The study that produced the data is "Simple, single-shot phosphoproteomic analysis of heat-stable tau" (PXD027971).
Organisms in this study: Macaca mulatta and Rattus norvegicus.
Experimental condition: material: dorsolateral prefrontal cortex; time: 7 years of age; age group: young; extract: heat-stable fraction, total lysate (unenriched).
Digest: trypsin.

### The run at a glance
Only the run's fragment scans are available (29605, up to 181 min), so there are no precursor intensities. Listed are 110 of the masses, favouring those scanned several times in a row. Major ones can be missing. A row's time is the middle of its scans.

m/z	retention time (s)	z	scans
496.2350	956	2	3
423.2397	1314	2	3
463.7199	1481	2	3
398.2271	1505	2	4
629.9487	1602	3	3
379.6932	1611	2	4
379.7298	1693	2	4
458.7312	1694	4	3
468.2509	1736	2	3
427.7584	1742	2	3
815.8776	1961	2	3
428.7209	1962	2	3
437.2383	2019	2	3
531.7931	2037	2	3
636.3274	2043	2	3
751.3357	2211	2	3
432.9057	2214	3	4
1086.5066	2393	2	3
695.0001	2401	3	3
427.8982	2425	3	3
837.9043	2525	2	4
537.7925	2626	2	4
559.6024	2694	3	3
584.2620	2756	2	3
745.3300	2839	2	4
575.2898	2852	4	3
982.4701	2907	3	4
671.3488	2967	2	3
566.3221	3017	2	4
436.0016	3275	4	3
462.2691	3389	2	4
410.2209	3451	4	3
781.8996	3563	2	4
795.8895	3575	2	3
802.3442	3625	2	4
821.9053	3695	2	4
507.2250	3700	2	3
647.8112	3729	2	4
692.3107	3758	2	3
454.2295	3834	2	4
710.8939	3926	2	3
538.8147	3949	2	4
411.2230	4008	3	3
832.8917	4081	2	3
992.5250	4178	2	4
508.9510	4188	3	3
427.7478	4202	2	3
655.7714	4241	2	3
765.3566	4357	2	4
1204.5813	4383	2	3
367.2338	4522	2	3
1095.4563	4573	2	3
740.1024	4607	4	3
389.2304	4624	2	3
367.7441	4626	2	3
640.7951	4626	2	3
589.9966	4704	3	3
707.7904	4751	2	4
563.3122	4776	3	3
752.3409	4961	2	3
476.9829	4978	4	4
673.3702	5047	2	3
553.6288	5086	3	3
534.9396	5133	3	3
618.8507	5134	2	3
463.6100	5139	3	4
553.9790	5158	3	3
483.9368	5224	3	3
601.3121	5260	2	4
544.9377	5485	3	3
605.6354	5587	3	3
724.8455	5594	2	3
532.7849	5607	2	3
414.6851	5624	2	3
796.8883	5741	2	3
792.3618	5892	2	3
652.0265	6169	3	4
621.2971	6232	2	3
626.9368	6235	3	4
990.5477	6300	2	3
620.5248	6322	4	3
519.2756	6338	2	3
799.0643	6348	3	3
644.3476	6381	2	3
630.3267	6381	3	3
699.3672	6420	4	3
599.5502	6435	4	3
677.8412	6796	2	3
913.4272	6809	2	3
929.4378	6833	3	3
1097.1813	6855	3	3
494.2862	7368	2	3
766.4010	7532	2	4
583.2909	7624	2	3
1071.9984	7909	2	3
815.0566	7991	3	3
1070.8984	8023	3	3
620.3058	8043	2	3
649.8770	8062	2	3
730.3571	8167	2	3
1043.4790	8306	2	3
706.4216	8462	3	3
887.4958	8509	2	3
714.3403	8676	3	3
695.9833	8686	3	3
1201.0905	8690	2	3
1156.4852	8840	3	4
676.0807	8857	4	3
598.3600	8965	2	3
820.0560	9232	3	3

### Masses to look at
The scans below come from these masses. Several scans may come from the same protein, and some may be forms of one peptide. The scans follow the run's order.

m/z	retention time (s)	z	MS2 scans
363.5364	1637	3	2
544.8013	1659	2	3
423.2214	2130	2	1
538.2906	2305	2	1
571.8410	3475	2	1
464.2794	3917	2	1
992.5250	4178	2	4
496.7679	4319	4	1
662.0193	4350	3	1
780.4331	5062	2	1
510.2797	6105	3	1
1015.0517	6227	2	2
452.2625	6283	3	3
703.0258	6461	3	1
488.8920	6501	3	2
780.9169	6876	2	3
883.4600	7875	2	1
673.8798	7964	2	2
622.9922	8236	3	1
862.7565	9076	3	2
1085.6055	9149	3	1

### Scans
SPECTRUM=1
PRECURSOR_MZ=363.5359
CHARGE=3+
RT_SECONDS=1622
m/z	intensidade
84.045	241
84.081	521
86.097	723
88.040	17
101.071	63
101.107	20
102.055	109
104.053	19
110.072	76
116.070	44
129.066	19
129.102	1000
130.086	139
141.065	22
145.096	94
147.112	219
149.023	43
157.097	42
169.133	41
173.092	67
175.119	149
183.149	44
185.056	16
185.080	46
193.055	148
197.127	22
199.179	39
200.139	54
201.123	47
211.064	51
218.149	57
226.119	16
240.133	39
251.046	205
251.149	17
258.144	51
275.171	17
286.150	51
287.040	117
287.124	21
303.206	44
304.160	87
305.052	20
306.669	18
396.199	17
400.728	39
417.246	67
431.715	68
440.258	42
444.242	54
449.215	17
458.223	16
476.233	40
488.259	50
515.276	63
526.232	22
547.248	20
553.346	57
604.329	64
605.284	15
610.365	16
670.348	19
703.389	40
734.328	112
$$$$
Call: ILKENSEQK
Match probability: 99%
Assignments: 129.10 -> y1-H2O+, 86.10 -> imm L/I, 84.08 -> imm K-NH3, 84.05 -> imm E-H2O, 147.11 -> y1+, 130.09 -> y1-NH3+, 734.33 -> y6+, 102.06 -> imm E, 431.72 -> y7++, 101.07 -> imm Q, 258.14 -> y2-NH3+, 488.26 -> y8++, 169.13 -> b3-H2O++, 199.18 -> a2+, 101.11 -> imm K, 275.17 -> y2+, 605.28 -> y5+

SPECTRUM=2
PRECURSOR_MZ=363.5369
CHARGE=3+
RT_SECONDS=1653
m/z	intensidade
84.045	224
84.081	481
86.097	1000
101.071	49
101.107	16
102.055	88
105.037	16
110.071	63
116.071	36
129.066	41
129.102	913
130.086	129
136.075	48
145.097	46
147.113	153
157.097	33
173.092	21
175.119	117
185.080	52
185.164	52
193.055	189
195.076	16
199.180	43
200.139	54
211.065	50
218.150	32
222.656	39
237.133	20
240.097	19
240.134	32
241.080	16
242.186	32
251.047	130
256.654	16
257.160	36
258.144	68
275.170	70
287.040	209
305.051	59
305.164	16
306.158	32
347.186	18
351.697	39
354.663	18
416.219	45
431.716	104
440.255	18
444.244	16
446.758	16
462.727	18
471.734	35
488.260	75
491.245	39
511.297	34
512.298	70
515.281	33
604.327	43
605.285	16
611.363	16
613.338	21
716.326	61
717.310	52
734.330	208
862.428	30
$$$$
Same precursor as scan 1. Shared peaks include that scan's y1+, y2+, y5+, y6+, y7++ and y8++.
Call: ILKENSEQK
Match probability: 99%
Assignments: 86.10 -> imm L/I, 129.10 -> y1-H2O+, 84.08 -> imm K-NH3, 84.05 -> imm E-H2O, 734.33 -> y6+, 147.11 -> y1+, 130.09 -> y1-NH3+, 431.72 -> y7++, 102.06 -> imm E, 488.26 -> y8++, 275.17 -> y2+, 258.14 -> y2-NH3+, 716.33 -> y6-H2O+, 717.31 -> y6-NH3+, 101.07 -> imm Q, 199.18 -> a2+, 491.25 -> y4+, 257.16 -> y2-H2O+, 862.43 -> y7+, 605.29 -> y5+, 101.11 -> imm K

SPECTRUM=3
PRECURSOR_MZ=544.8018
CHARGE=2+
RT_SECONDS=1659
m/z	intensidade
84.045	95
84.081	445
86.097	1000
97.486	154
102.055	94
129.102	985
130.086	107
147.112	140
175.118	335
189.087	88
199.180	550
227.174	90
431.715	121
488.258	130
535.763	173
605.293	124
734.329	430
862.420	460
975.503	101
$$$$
The same neutral mass as scan 2, at another charge and at about the same time. Recurring here: that scan's y1+, y5+, y6+, y7+, y7++ and y8++.
Call: ILKENSEQK
Match probability: 99%
Assignments: 86.10 -> imm L/I, 129.10 -> y1-H2O+, 199.18 -> a2+, 862.42 -> y7+, 84.08 -> imm K-NH3, 734.33 -> y6+, 147.11 -> y1+, 488.26 -> y8++, 605.29 -> y5+, 431.72 -> y7++, 130.09 -> y1-NH3+, 975.50 -> y8+, 84.05 -> imm E-H2O, 102.06 -> imm E, 227.17 -> b2+

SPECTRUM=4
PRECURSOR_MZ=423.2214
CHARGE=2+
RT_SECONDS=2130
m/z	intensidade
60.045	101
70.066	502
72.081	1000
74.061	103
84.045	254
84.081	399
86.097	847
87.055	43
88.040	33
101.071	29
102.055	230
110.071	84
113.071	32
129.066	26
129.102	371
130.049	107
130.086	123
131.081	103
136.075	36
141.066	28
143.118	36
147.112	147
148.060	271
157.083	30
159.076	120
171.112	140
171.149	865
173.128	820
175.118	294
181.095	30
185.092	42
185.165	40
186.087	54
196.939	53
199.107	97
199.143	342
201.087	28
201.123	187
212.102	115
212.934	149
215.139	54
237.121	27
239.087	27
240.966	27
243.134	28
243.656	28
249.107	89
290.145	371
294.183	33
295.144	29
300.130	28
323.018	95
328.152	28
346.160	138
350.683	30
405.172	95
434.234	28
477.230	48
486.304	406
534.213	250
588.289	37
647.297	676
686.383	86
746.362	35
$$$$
Call: VVIEDDR
Match probability: 99%
Assignments: 72.08 -> imm V, 171.15 -> a2+, 86.10 -> imm L/I, 647.30 -> y5+, 290.15 -> y2+, 199.14 -> b2+, 175.12 -> y1+, 84.05 -> imm E-H2O, 534.21 -> y4+, 102.06 -> imm E, 405.17 -> y3+, 215.14 -> int(IE-CO), 746.36 -> y6+, 88.04 -> imm D, 243.13 -> int(IE)

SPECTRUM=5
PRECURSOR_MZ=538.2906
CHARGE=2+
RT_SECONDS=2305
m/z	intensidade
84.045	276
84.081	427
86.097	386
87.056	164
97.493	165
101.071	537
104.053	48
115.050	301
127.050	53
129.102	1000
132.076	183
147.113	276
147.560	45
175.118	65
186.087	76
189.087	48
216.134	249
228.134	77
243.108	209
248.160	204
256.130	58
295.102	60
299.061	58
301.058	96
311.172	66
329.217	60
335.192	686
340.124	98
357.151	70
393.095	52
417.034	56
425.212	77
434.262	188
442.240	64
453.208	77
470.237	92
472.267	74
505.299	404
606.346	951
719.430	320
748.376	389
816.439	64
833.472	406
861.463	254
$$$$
Call: GGQNLTAVSTK
Match probability: 99%
Assignments: 129.10 -> y1-H2O+, 606.35 -> y6+, 335.19 -> y3+, 101.07 -> imm Q, 84.08 -> imm K-NH3, 833.47 -> y8+, 505.30 -> y5+, 86.10 -> imm L/I, 719.43 -> y7+, 115.05 -> b2+, 84.05 -> imm Q-NH3, 147.11 -> y1+, 243.11 -> b3+, 248.16 -> y2+, 434.26 -> y4+, 87.06 -> a2+, 340.12 -> b4-NH3+, 470.24 -> b5+, 228.13 -> int(NL), 453.21 -> b5-NH3+, 186.09 -> int(GQ), 472.27 -> y9-H2O++, 357.15 -> b4+, 816.44 -> y8-NH3+, 442.24 -> a5+, 189.09 -> int(ST)

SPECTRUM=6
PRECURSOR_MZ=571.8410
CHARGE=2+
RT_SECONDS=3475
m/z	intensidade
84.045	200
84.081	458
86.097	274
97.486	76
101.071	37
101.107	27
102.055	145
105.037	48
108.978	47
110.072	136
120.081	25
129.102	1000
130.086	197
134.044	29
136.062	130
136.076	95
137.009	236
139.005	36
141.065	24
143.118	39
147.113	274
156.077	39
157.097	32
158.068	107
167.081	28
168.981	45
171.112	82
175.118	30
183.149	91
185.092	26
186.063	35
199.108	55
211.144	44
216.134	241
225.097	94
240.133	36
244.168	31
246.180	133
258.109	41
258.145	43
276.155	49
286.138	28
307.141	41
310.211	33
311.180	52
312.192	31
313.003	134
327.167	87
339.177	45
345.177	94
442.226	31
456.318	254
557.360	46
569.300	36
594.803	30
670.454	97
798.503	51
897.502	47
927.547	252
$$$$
Call: SKEQLTPLVK
Match probability: 99%
Assignments: 129.10 -> y1-H2O+, 84.08 -> imm K-NH3, 86.10 -> imm L/I, 147.11 -> y1+, 456.32 -> y4+, 927.55 -> y8+, 216.13 -> b2+, 84.05 -> imm E-H2O, 130.09 -> y1-NH3+, 102.06 -> imm E, 246.18 -> y2+, 670.45 -> y6+, 345.18 -> b3+, 327.17 -> b3-H2O+, 199.11 -> b2-NH3+, 798.50 -> y7+, 897.50 -> b8+, 557.36 -> y5+, 101.07 -> imm Q, 569.30 -> b5-NH3+, 310.21 -> int(PLV), 312.19 -> int(LTP), 101.11 -> imm K

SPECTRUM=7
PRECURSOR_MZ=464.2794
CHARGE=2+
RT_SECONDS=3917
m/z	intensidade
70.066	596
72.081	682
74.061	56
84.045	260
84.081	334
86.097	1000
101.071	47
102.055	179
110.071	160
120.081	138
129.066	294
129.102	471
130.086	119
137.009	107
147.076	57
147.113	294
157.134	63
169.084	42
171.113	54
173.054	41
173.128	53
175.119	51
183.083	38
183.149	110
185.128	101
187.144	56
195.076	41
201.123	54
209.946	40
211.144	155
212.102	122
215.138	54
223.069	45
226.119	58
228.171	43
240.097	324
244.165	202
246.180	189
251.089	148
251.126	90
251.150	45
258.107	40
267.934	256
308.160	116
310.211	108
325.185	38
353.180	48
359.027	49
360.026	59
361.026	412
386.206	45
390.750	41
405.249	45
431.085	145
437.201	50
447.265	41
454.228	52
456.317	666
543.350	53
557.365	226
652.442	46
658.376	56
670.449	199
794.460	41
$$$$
Against scan 6, this peptide measures about 215.12 Da lighter. Recurring here: that scan's y1+, y2+, y4+, y5+ and y6+.
Call: EQLTPLVK
Match probability: 98%
Assignments: 86.10 -> imm L/I, 72.08 -> imm V, 456.32 -> y4+, 70.07 -> imm P, 129.10 -> y1-H2O+, 84.08 -> imm K-NH3, 240.10 -> b2-H2O+, 147.11 -> y1+, 84.05 -> imm E-H2O, 557.37 -> y5+, 670.45 -> y6+, 246.18 -> y2+, 102.06 -> a1+, 211.14 -> int(PL), 130.09 -> y1-NH3+, 183.15 -> int(PL-CO), 310.21 -> int(PLV), 74.06 -> imm T, 187.14 -> int(LT-CO), 215.14 -> int(LT), 454.23 -> b4-H2O+, 353.18 -> b3-H2O+, 101.07 -> imm Q, 652.44 -> y6-H2O+, 228.17 -> y2-H2O+, 390.75 -> y7-H2O++, 258.11 -> b2+

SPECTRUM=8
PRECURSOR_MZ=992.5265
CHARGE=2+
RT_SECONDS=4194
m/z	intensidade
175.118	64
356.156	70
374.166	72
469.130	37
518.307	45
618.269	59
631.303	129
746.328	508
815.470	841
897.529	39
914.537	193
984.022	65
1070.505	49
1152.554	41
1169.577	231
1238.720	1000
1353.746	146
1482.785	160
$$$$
Call: GASGTKEDPNLVPSITNKR
Match probability: 90%
Assignments: 1238.72 -> y11+, 815.47 -> y7+, 746.33 -> b8+, 1169.58 -> b12+, 914.54 -> y8+, 1482.79 -> y13+, 1353.75 -> y12+, 631.30 -> b7+, 374.17 -> b5+, 356.16 -> b5-H2O+, 175.12 -> y1+, 1070.51 -> b11+, 518.31 -> y4+, 1152.55 -> b12-NH3+

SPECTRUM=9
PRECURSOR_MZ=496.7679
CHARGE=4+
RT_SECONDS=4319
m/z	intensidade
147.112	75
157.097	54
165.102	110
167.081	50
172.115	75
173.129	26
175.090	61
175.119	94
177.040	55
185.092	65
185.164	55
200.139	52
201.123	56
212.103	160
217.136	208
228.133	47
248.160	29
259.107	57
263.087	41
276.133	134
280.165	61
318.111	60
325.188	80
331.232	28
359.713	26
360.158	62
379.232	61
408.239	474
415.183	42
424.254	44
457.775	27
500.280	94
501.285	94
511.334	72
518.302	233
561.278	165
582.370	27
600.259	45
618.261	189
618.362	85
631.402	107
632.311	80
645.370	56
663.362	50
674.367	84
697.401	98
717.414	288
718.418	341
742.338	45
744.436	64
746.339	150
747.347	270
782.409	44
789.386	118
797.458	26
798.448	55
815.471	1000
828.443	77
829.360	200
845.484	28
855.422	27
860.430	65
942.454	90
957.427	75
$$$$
The same neutral mass as scan 8, in a different charge state, but 2 min later. Recurring here: scan 8's b8+, y1+, y4+ and y7+.
Call: GASGTKEDPNLVPSITNKR
Match probability: 90%
Assignments: 815.47 -> y7+, 408.24 -> y7++, 718.42 -> y6+, 518.30 -> y4+, 746.34 -> b8+, 175.12 -> y1+, 325.19 -> int(PNL), 957.43 -> b10+, 798.45 -> y7-NH3+, 424.25 -> int(PNLV), 457.78 -> y8++, 797.46 -> y7-H2O+, 359.71 -> y6++

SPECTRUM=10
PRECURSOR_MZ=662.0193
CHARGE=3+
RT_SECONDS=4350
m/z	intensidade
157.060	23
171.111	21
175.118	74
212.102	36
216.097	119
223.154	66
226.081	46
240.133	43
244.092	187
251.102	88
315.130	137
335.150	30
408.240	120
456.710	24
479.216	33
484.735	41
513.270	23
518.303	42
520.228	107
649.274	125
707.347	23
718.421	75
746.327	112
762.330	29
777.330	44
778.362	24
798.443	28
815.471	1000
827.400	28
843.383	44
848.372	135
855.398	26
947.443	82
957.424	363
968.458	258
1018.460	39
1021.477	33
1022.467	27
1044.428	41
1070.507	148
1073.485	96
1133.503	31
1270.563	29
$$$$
The same neutral mass as scan 8, at another charge, but 3 min later. Shared peaks include scan 8's b8+, b11+, y1+, y4+ and y7+.
Call: GASGTKEDPNLVPSITNKR
Match probability: 99%
Assignments: 815.47 -> y7+, 957.42 -> b10+, 1070.51 -> b11+, 408.24 -> y7++, 216.10 -> b3+, 746.33 -> b8+, 718.42 -> y6+, 175.12 -> y1+, 843.38 -> b9+, 518.30 -> y4+, 212.10 -> int(PN), 479.22 -> b10++, 798.44 -> y7-NH3+

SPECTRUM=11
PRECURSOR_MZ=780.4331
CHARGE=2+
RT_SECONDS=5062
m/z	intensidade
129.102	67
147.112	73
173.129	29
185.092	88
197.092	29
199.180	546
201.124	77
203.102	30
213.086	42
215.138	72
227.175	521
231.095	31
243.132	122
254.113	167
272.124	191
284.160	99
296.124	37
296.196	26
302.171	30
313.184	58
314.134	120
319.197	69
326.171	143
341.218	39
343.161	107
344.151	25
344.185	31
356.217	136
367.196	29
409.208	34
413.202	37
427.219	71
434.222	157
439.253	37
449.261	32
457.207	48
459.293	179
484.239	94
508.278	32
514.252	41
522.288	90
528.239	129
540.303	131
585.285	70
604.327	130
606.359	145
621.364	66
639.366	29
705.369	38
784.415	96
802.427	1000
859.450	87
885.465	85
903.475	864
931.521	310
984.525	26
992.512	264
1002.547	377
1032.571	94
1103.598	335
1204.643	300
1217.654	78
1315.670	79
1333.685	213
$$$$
Call: ILETTVTPTGIDTAK
Match probability: 99%
Assignments: 802.43 -> y8+, 903.48 -> y9+, 199.18 -> a2+, 227.18 -> b2+, 1002.55 -> y10+, 1103.60 -> y11+, 1204.64 -> y12+, 1333.69 -> y13+, 434.22 -> y4+, 356.22 -> b3+, 540.30 -> b5-H2O+, 604.33 -> y6+, 243.13 -> int(LE), 784.42 -> y8-H2O+, 484.24 -> int(PTGID), 185.09 -> int(TT-H2O), 885.47 -> y9-H2O+, 1315.67 -> y13-H2O+, 201.12 -> y2-NH3+, 147.11 -> y1+, 215.14 -> int(LE-CO), 585.29 -> int(PTGIDT), 319.20 -> y3+, 129.10 -> y1-H2O+, 213.09 -> int(ET-H2O), 705.37 -> y7+, 439.25 -> b4-H2O+, 231.10 -> int(ET), 344.19 -> y7-H2O++, 203.10 -> int(TT), 302.17 -> y3-NH3+, 639.37 -> b6-H2O+, 984.53 -> y10-H2O+

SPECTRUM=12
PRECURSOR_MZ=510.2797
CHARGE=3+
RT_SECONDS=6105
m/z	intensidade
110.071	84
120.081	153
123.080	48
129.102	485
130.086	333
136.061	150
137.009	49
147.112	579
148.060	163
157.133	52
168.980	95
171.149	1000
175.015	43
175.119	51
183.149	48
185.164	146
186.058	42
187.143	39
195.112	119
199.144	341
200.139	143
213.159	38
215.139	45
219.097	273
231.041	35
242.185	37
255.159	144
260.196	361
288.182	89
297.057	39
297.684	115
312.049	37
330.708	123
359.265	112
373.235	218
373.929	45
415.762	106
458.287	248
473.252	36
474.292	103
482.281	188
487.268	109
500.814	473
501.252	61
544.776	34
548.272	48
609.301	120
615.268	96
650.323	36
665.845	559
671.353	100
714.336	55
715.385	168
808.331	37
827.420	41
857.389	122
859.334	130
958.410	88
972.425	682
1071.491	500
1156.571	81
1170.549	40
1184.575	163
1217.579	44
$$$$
Call: VVIEDDRIDDVLK
Match probability: 99%
Assignments: 171.15 -> a2+, 147.11 -> y1+, 665.85 -> y11++, 129.10 -> y1-H2O+, 260.20 -> y2+, 199.14 -> b2+, 130.09 -> y1-NH3+, 715.39 -> y12++, 609.30 -> y10++, 359.27 -> y3+, 487.27 -> y8++, 474.29 -> y4+, 827.42 -> b7+, 1170.55 -> b10+, 242.19 -> y2-H2O+, 544.78 -> y9++

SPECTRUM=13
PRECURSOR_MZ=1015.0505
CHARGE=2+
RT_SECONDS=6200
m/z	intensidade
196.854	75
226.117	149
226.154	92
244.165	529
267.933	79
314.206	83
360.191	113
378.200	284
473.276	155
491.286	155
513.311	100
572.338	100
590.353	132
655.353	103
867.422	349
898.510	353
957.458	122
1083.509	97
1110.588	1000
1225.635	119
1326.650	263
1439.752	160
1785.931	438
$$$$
Call: LYTLVLTDPDAPSRKDPK
Match probability: 90%
Assignments: 1110.59 -> y10+, 244.17 -> y2+, 1785.93 -> b16+, 898.51 -> y8+, 378.20 -> b3+, 1326.65 -> y12+, 1439.75 -> y13+, 473.28 -> b4-H2O+, 491.29 -> b4+, 590.35 -> b5+, 360.19 -> b3-H2O+, 572.34 -> b5-H2O+, 226.15 -> y2-H2O+, 314.21 -> int(TLV)

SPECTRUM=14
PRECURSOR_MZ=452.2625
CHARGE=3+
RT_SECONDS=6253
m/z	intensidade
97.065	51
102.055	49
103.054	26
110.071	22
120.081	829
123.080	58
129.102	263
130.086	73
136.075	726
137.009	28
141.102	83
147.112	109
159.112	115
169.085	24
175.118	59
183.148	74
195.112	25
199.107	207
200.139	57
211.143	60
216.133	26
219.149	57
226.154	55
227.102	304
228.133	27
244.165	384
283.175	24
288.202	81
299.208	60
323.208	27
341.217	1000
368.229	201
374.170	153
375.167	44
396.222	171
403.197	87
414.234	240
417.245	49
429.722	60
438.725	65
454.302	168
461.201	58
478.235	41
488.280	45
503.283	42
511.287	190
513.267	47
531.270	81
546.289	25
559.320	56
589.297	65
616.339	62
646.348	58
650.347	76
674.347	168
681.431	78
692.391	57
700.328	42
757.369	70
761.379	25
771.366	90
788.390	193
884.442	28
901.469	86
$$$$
Call: KGLDPYNILPPK
Match probability: 99%
Assignments: 341.22 -> y3+, 136.08 -> imm Y, 244.17 -> y2+, 129.10 -> y1-H2O+, 414.23 -> b4+, 199.11 -> b4-NH3++, 788.39 -> b7+, 511.29 -> b5+, 396.22 -> b4-H2O+, 454.30 -> y4+, 674.35 -> b6+, 147.11 -> y1+, 771.37 -> b7-NH3+, 901.47 -> b8+, 141.10 -> b3-H2O++, 681.43 -> y6+, 183.15 -> int(LP-CO), 130.09 -> y1-NH3+, 299.21 -> b3+, 211.14 -> int(LP), 200.14 -> int(NI-CO), 226.15 -> y2-H2O+, 375.17 -> int(PYN), 884.44 -> b8-NH3+, 323.21 -> y3-H2O+, 228.13 -> int(NI), 195.11 -> int(PP)

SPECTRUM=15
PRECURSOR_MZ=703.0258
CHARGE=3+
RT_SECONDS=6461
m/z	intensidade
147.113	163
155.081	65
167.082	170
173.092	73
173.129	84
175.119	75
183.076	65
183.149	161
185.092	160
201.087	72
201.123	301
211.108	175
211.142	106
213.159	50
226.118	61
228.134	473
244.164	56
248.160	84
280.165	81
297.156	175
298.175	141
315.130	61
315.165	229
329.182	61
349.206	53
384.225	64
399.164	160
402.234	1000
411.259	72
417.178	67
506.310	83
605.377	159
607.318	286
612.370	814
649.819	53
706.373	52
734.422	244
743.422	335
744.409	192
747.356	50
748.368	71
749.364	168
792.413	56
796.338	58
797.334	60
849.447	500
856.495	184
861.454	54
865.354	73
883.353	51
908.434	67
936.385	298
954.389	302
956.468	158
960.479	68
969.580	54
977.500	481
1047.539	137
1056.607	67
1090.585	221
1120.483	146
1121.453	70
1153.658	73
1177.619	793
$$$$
Call: ASNSQHGNSAPSLLMPLPGTK
Match probability: 99%
Assignments: 402.23 -> y4+, 612.37 -> y6+, 743.42 -> y7+, 954.39 -> b10+, 936.39 -> b10-H2O+, 856.50 -> y8+, 147.11 -> y1+, 1120.48 -> b12-H2O+, 298.18 -> y6-NH3++, 248.16 -> y2+, 1153.66 -> y11+, 865.35 -> b9-H2O+, 411.26 -> int(PSLL), 1121.45 -> b12-NH3+, 1056.61 -> y10+, 384.23 -> y4-H2O+, 797.33 -> b8+ M+1, 796.34 -> b8+, 969.58 -> y9+, 883.35 -> b9+

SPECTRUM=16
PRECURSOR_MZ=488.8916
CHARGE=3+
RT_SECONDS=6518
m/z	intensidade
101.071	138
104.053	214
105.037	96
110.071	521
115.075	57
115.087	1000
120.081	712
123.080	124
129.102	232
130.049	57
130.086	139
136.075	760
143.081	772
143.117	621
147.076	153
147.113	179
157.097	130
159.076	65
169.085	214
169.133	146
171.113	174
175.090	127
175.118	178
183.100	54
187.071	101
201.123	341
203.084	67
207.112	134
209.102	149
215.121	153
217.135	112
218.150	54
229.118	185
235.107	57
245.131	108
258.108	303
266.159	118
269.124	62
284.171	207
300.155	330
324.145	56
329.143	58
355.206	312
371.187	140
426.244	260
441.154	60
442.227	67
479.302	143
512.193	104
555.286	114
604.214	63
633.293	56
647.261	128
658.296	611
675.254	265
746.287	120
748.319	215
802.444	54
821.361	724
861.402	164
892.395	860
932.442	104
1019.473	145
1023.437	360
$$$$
Call: AAADLMAYCEAHAK
Match probability: 99%
Assignments: 115.09 -> a2+, 892.40 -> y8+, 143.08 -> b2+, 136.08 -> imm Y, 821.36 -> y7+, 658.30 -> y6+, 110.07 -> imm H, 1023.44 -> y9+, 201.12 -> y2-NH3+, 300.16 -> int(ADL), 355.21 -> y3+, 258.11 -> int(AAD), 426.24 -> y4+, 129.10 -> y1-H2O+, 104.05 -> imm M, 229.12 -> int(DL), 147.11 -> y1+, 209.10 -> int(AH), 130.09 -> y1-NH3+, 207.11 -> int(AY-CO), 175.09 -> int(MA-CO), 555.29 -> y5+, 217.14 -> int(LM-CO), 245.13 -> int(LM), 187.07 -> int(AD), 203.08 -> int(MA), 442.23 -> b5+, 159.08 -> int(AD-CO), 441.15 -> int(CEAH), 329.14 -> b4+, 235.11 -> int(AY), 218.15 -> y2+

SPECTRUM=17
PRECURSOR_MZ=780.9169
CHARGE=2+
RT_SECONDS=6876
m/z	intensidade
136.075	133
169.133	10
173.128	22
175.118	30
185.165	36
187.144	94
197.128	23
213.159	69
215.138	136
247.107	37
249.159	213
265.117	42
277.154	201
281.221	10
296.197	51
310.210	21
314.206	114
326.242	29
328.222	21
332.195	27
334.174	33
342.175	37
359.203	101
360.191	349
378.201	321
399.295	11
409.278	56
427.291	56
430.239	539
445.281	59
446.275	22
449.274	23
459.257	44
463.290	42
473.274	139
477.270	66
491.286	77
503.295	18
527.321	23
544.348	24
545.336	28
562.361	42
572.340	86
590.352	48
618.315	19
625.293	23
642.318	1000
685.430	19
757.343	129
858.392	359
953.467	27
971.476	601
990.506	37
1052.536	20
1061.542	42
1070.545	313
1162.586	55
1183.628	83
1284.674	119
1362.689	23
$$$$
Relative to scan 13, this peptide measures about 468.27 Da lighter. The peaks in common include that scan's b3+, b4+ and b5+. Moved by the same mass: that scan's y8+ to 430.24 (y4+ here), y10+ to 642.32 (y6+ here), y12+ to 858.39 (y8+ here), y13+ to 971.48 (y9+ here).
Call: LYTLVLTDPDAPSR
Match probability: 99%
Assignments: 642.32 -> y6+, 971.48 -> y9+, 430.24 -> y4+, 858.39 -> y8+, 360.19 -> b3-H2O+, 378.20 -> b3+, 1070.55 -> y10+, 249.16 -> a2+, 277.15 -> b2+, 473.27 -> b4-H2O+, 215.14 -> int(TL), 136.08 -> imm Y, 757.34 -> y7+, 1284.67 -> y12+, 314.21 -> int(TLV), 359.20 -> y3+, 187.14 -> int(TL-CO), 572.34 -> b5-H2O+, 1183.63 -> y11+, 491.29 -> b4+, 213.16 -> int(LV), 477.27 -> int(YTLV), 427.29 -> int(TLVL), 296.20 -> int(TLV-H2O), 590.35 -> b5+, 265.12 -> int(YT), 463.29 -> a4+, 562.36 -> a5+, 247.11 -> int(YT-H2O), 342.18 -> y3-NH3+, 185.17 -> int(LV-CO), 175.12 -> y1+, 326.24 -> int(LVL), 953.47 -> y9-H2O+, 625.29 -> y6-NH3+, 197.13 -> int(TL-H2O), 1052.54 -> y10-H2O+, 685.43 -> b6-H2O+

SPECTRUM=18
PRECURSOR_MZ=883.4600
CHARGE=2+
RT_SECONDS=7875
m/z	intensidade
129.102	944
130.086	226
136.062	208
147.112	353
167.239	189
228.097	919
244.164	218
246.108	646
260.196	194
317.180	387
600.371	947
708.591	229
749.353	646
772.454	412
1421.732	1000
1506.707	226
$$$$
Call: TSGVPSGFNFTAPSVLGK
Match probability: 90%
Assignments: 1421.73 -> y14+, 600.37 -> y6+, 129.10 -> y1-H2O+, 228.10 -> b3-H2O+, 246.11 -> b3+, 772.45 -> y8+, 147.11 -> y1+, 130.09 -> y1-NH3+

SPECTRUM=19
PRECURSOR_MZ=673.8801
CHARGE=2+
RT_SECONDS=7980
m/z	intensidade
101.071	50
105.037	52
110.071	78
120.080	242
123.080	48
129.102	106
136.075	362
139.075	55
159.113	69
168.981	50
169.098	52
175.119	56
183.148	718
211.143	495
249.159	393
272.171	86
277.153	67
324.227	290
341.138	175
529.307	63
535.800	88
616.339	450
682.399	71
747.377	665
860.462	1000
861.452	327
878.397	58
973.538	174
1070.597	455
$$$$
Call: LYPILMSSGLPR
Match probability: 99%
Assignments: 860.46 -> y8+, 183.15 -> int(PI-CO), 747.38 -> y7+, 211.14 -> int(PI), 1070.60 -> y10+, 616.34 -> y6+, 249.16 -> a2+, 136.08 -> imm Y, 324.23 -> int(PIL), 973.54 -> y9+, 535.80 -> y10++, 272.17 -> y2+, 277.15 -> b2+, 529.31 -> y5+, 175.12 -> y1+

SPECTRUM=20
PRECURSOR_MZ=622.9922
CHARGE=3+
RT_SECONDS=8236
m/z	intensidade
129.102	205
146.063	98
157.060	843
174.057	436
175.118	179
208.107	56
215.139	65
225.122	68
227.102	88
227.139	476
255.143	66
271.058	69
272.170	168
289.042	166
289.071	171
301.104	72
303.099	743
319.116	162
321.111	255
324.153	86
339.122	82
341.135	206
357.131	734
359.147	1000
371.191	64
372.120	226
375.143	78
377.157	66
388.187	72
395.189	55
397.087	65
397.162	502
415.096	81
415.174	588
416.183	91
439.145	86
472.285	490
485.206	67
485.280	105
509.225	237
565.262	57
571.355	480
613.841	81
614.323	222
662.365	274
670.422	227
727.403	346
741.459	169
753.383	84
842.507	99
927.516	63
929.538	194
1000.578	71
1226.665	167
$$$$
Call: [Acetyl]-MELQPPEASTAVVSIPR
Match probability: 99%
Assignments: 303.10 -> b2+, 472.29 -> y4+, 571.36 -> y5+, 174.06 -> b1+, 662.37 -> y13++, 670.42 -> y6+, 929.54 -> y9+, 175.12 -> y1+, 741.46 -> y7+, 272.17 -> y2+, 1226.67 -> y12+, 842.51 -> y8+, 146.06 -> a1+, 416.18 -> b3+, 324.15 -> int(PPE), 613.84 -> y12++, 388.19 -> a3+, 1000.58 -> y10+, 255.14 -> y2-NH3+, 371.19 -> int(ELQ), 395.19 -> int(PPEA)

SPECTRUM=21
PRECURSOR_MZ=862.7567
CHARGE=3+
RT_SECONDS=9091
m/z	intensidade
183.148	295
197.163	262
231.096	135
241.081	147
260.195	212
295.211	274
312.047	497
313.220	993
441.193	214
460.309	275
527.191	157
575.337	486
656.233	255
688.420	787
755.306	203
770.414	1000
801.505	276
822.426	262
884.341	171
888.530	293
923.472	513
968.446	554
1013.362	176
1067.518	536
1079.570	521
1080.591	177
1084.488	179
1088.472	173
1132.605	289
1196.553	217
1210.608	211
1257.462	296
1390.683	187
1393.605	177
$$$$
Call: unidentified

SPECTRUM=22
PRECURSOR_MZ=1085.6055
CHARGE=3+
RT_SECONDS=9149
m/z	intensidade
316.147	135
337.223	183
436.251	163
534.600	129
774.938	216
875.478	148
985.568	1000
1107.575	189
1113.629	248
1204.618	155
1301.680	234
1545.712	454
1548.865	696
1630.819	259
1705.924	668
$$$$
Call: KLLPWEEGPGPPPPPLPGPLAQPQASALATVK selected as M+1
Match probability: 60%
Assignments: 985.57 -> y10+, 1548.87 -> y16+, 1705.92 -> b16+, 1113.63 -> y11+, 1301.68 -> b12+, 774.94 -> y16++, 1107.58 -> b10+, 436.25 -> y9-NH3++, 1204.62 -> b11+

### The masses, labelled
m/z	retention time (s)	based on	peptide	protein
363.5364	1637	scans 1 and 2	ILKENSEQK	ERMN
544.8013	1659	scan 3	ILKENSEQK	ERMN
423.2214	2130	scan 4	VVIEDDR	Camk2n1 (or a close relative)
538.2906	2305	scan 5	GGQNLTAVSTK	SYNRG
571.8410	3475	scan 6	SKEQLTPLVK	APOA2
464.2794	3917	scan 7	EQLTPLVK	APOA2
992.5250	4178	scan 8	GASGTKEDPNLVPSITNKR	Cytochrome c oxidase subunit 5B, mitochondrial (A0A5F8A157)
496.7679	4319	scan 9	GASGTKEDPNLVPSITNKR	Cytochrome c oxidase subunit 5B, mitochondrial (A0A5F8A157)
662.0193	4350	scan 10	GASGTKEDPNLVPSITNKR	Cytochrome c oxidase subunit 5B, mitochondrial (A0A5F8A157)
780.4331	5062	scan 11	ILETTVTPTGIDTAK	SYNRG
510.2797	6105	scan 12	VVIEDDRIDDVLK	Camk2n1 (or a close relative)
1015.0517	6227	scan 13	LYTLVLTDPDAPSRKDPK	PEBP1
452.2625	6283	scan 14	KGLDPYNILPPK	Cytochrome c oxidase subunit 5B, mitochondrial (A0A5F8A157)
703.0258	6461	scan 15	ASNSQHGNSAPSLLMPLPGTK	SYNRG
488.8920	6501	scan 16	AAADLMAYCEAHAK	Guanine nucleotide-binding protein subunit gamma (A0A8J8YMR1)
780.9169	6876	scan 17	LYTLVLTDPDAPSR	PEBP1
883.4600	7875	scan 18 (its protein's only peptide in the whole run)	TSGVPSGFNFTAPSVLGK	NUP214 (rests on one peptide)
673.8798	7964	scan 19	LYPILMSSGLPR	SYNRG
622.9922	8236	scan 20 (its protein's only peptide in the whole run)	[Acetyl]-MELQPPEASTAVVSIPR	Amino acid transporter heavy chain SLC3A2 (G7NCR8) (rests on one peptide)
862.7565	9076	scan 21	no label	-
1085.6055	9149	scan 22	KLLPWEEGPGPPPPPLPGPLAQPQASALATVK selected as M+1 (uncertain)	SHANK1, if the peptide is right

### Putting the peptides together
- Scans 4 and 12: 2 peptides of Calcium/calmodulin-dependent protein kinase II inhibitor 1 (Camk2n1, Q9JI15, Rattus norvegicus). These scans cover residues 56-68 of its 78 residues. Each could also come from a close relative.
- Scans 5, 11, 15 and 19: 4 peptides of Synergin gamma (SYNRG, H9Z4W9). These scans cover residues 228-254, 408-428 and 656-666 of its 1236 residues.
- Scans 6 and 7: 2 peptides of Apolipoprotein A-II (APOA2, P02653). These scans cover residues 45-54 of its 77 residues.
- Scans 8, 9, 10 and 14: 2 peptides of Cytochrome c oxidase subunit 5B, mitochondrial (LOC707227, A0A5F8A157). These scans cover residues 110-140 of its 182 residues.
- Scans 13 and 17: 2 peptides of Phosphatidylethanolamine-binding protein 1 (PEBP1, A0A1D5QFC1). These scans cover residues 152-169 of its 276 residues.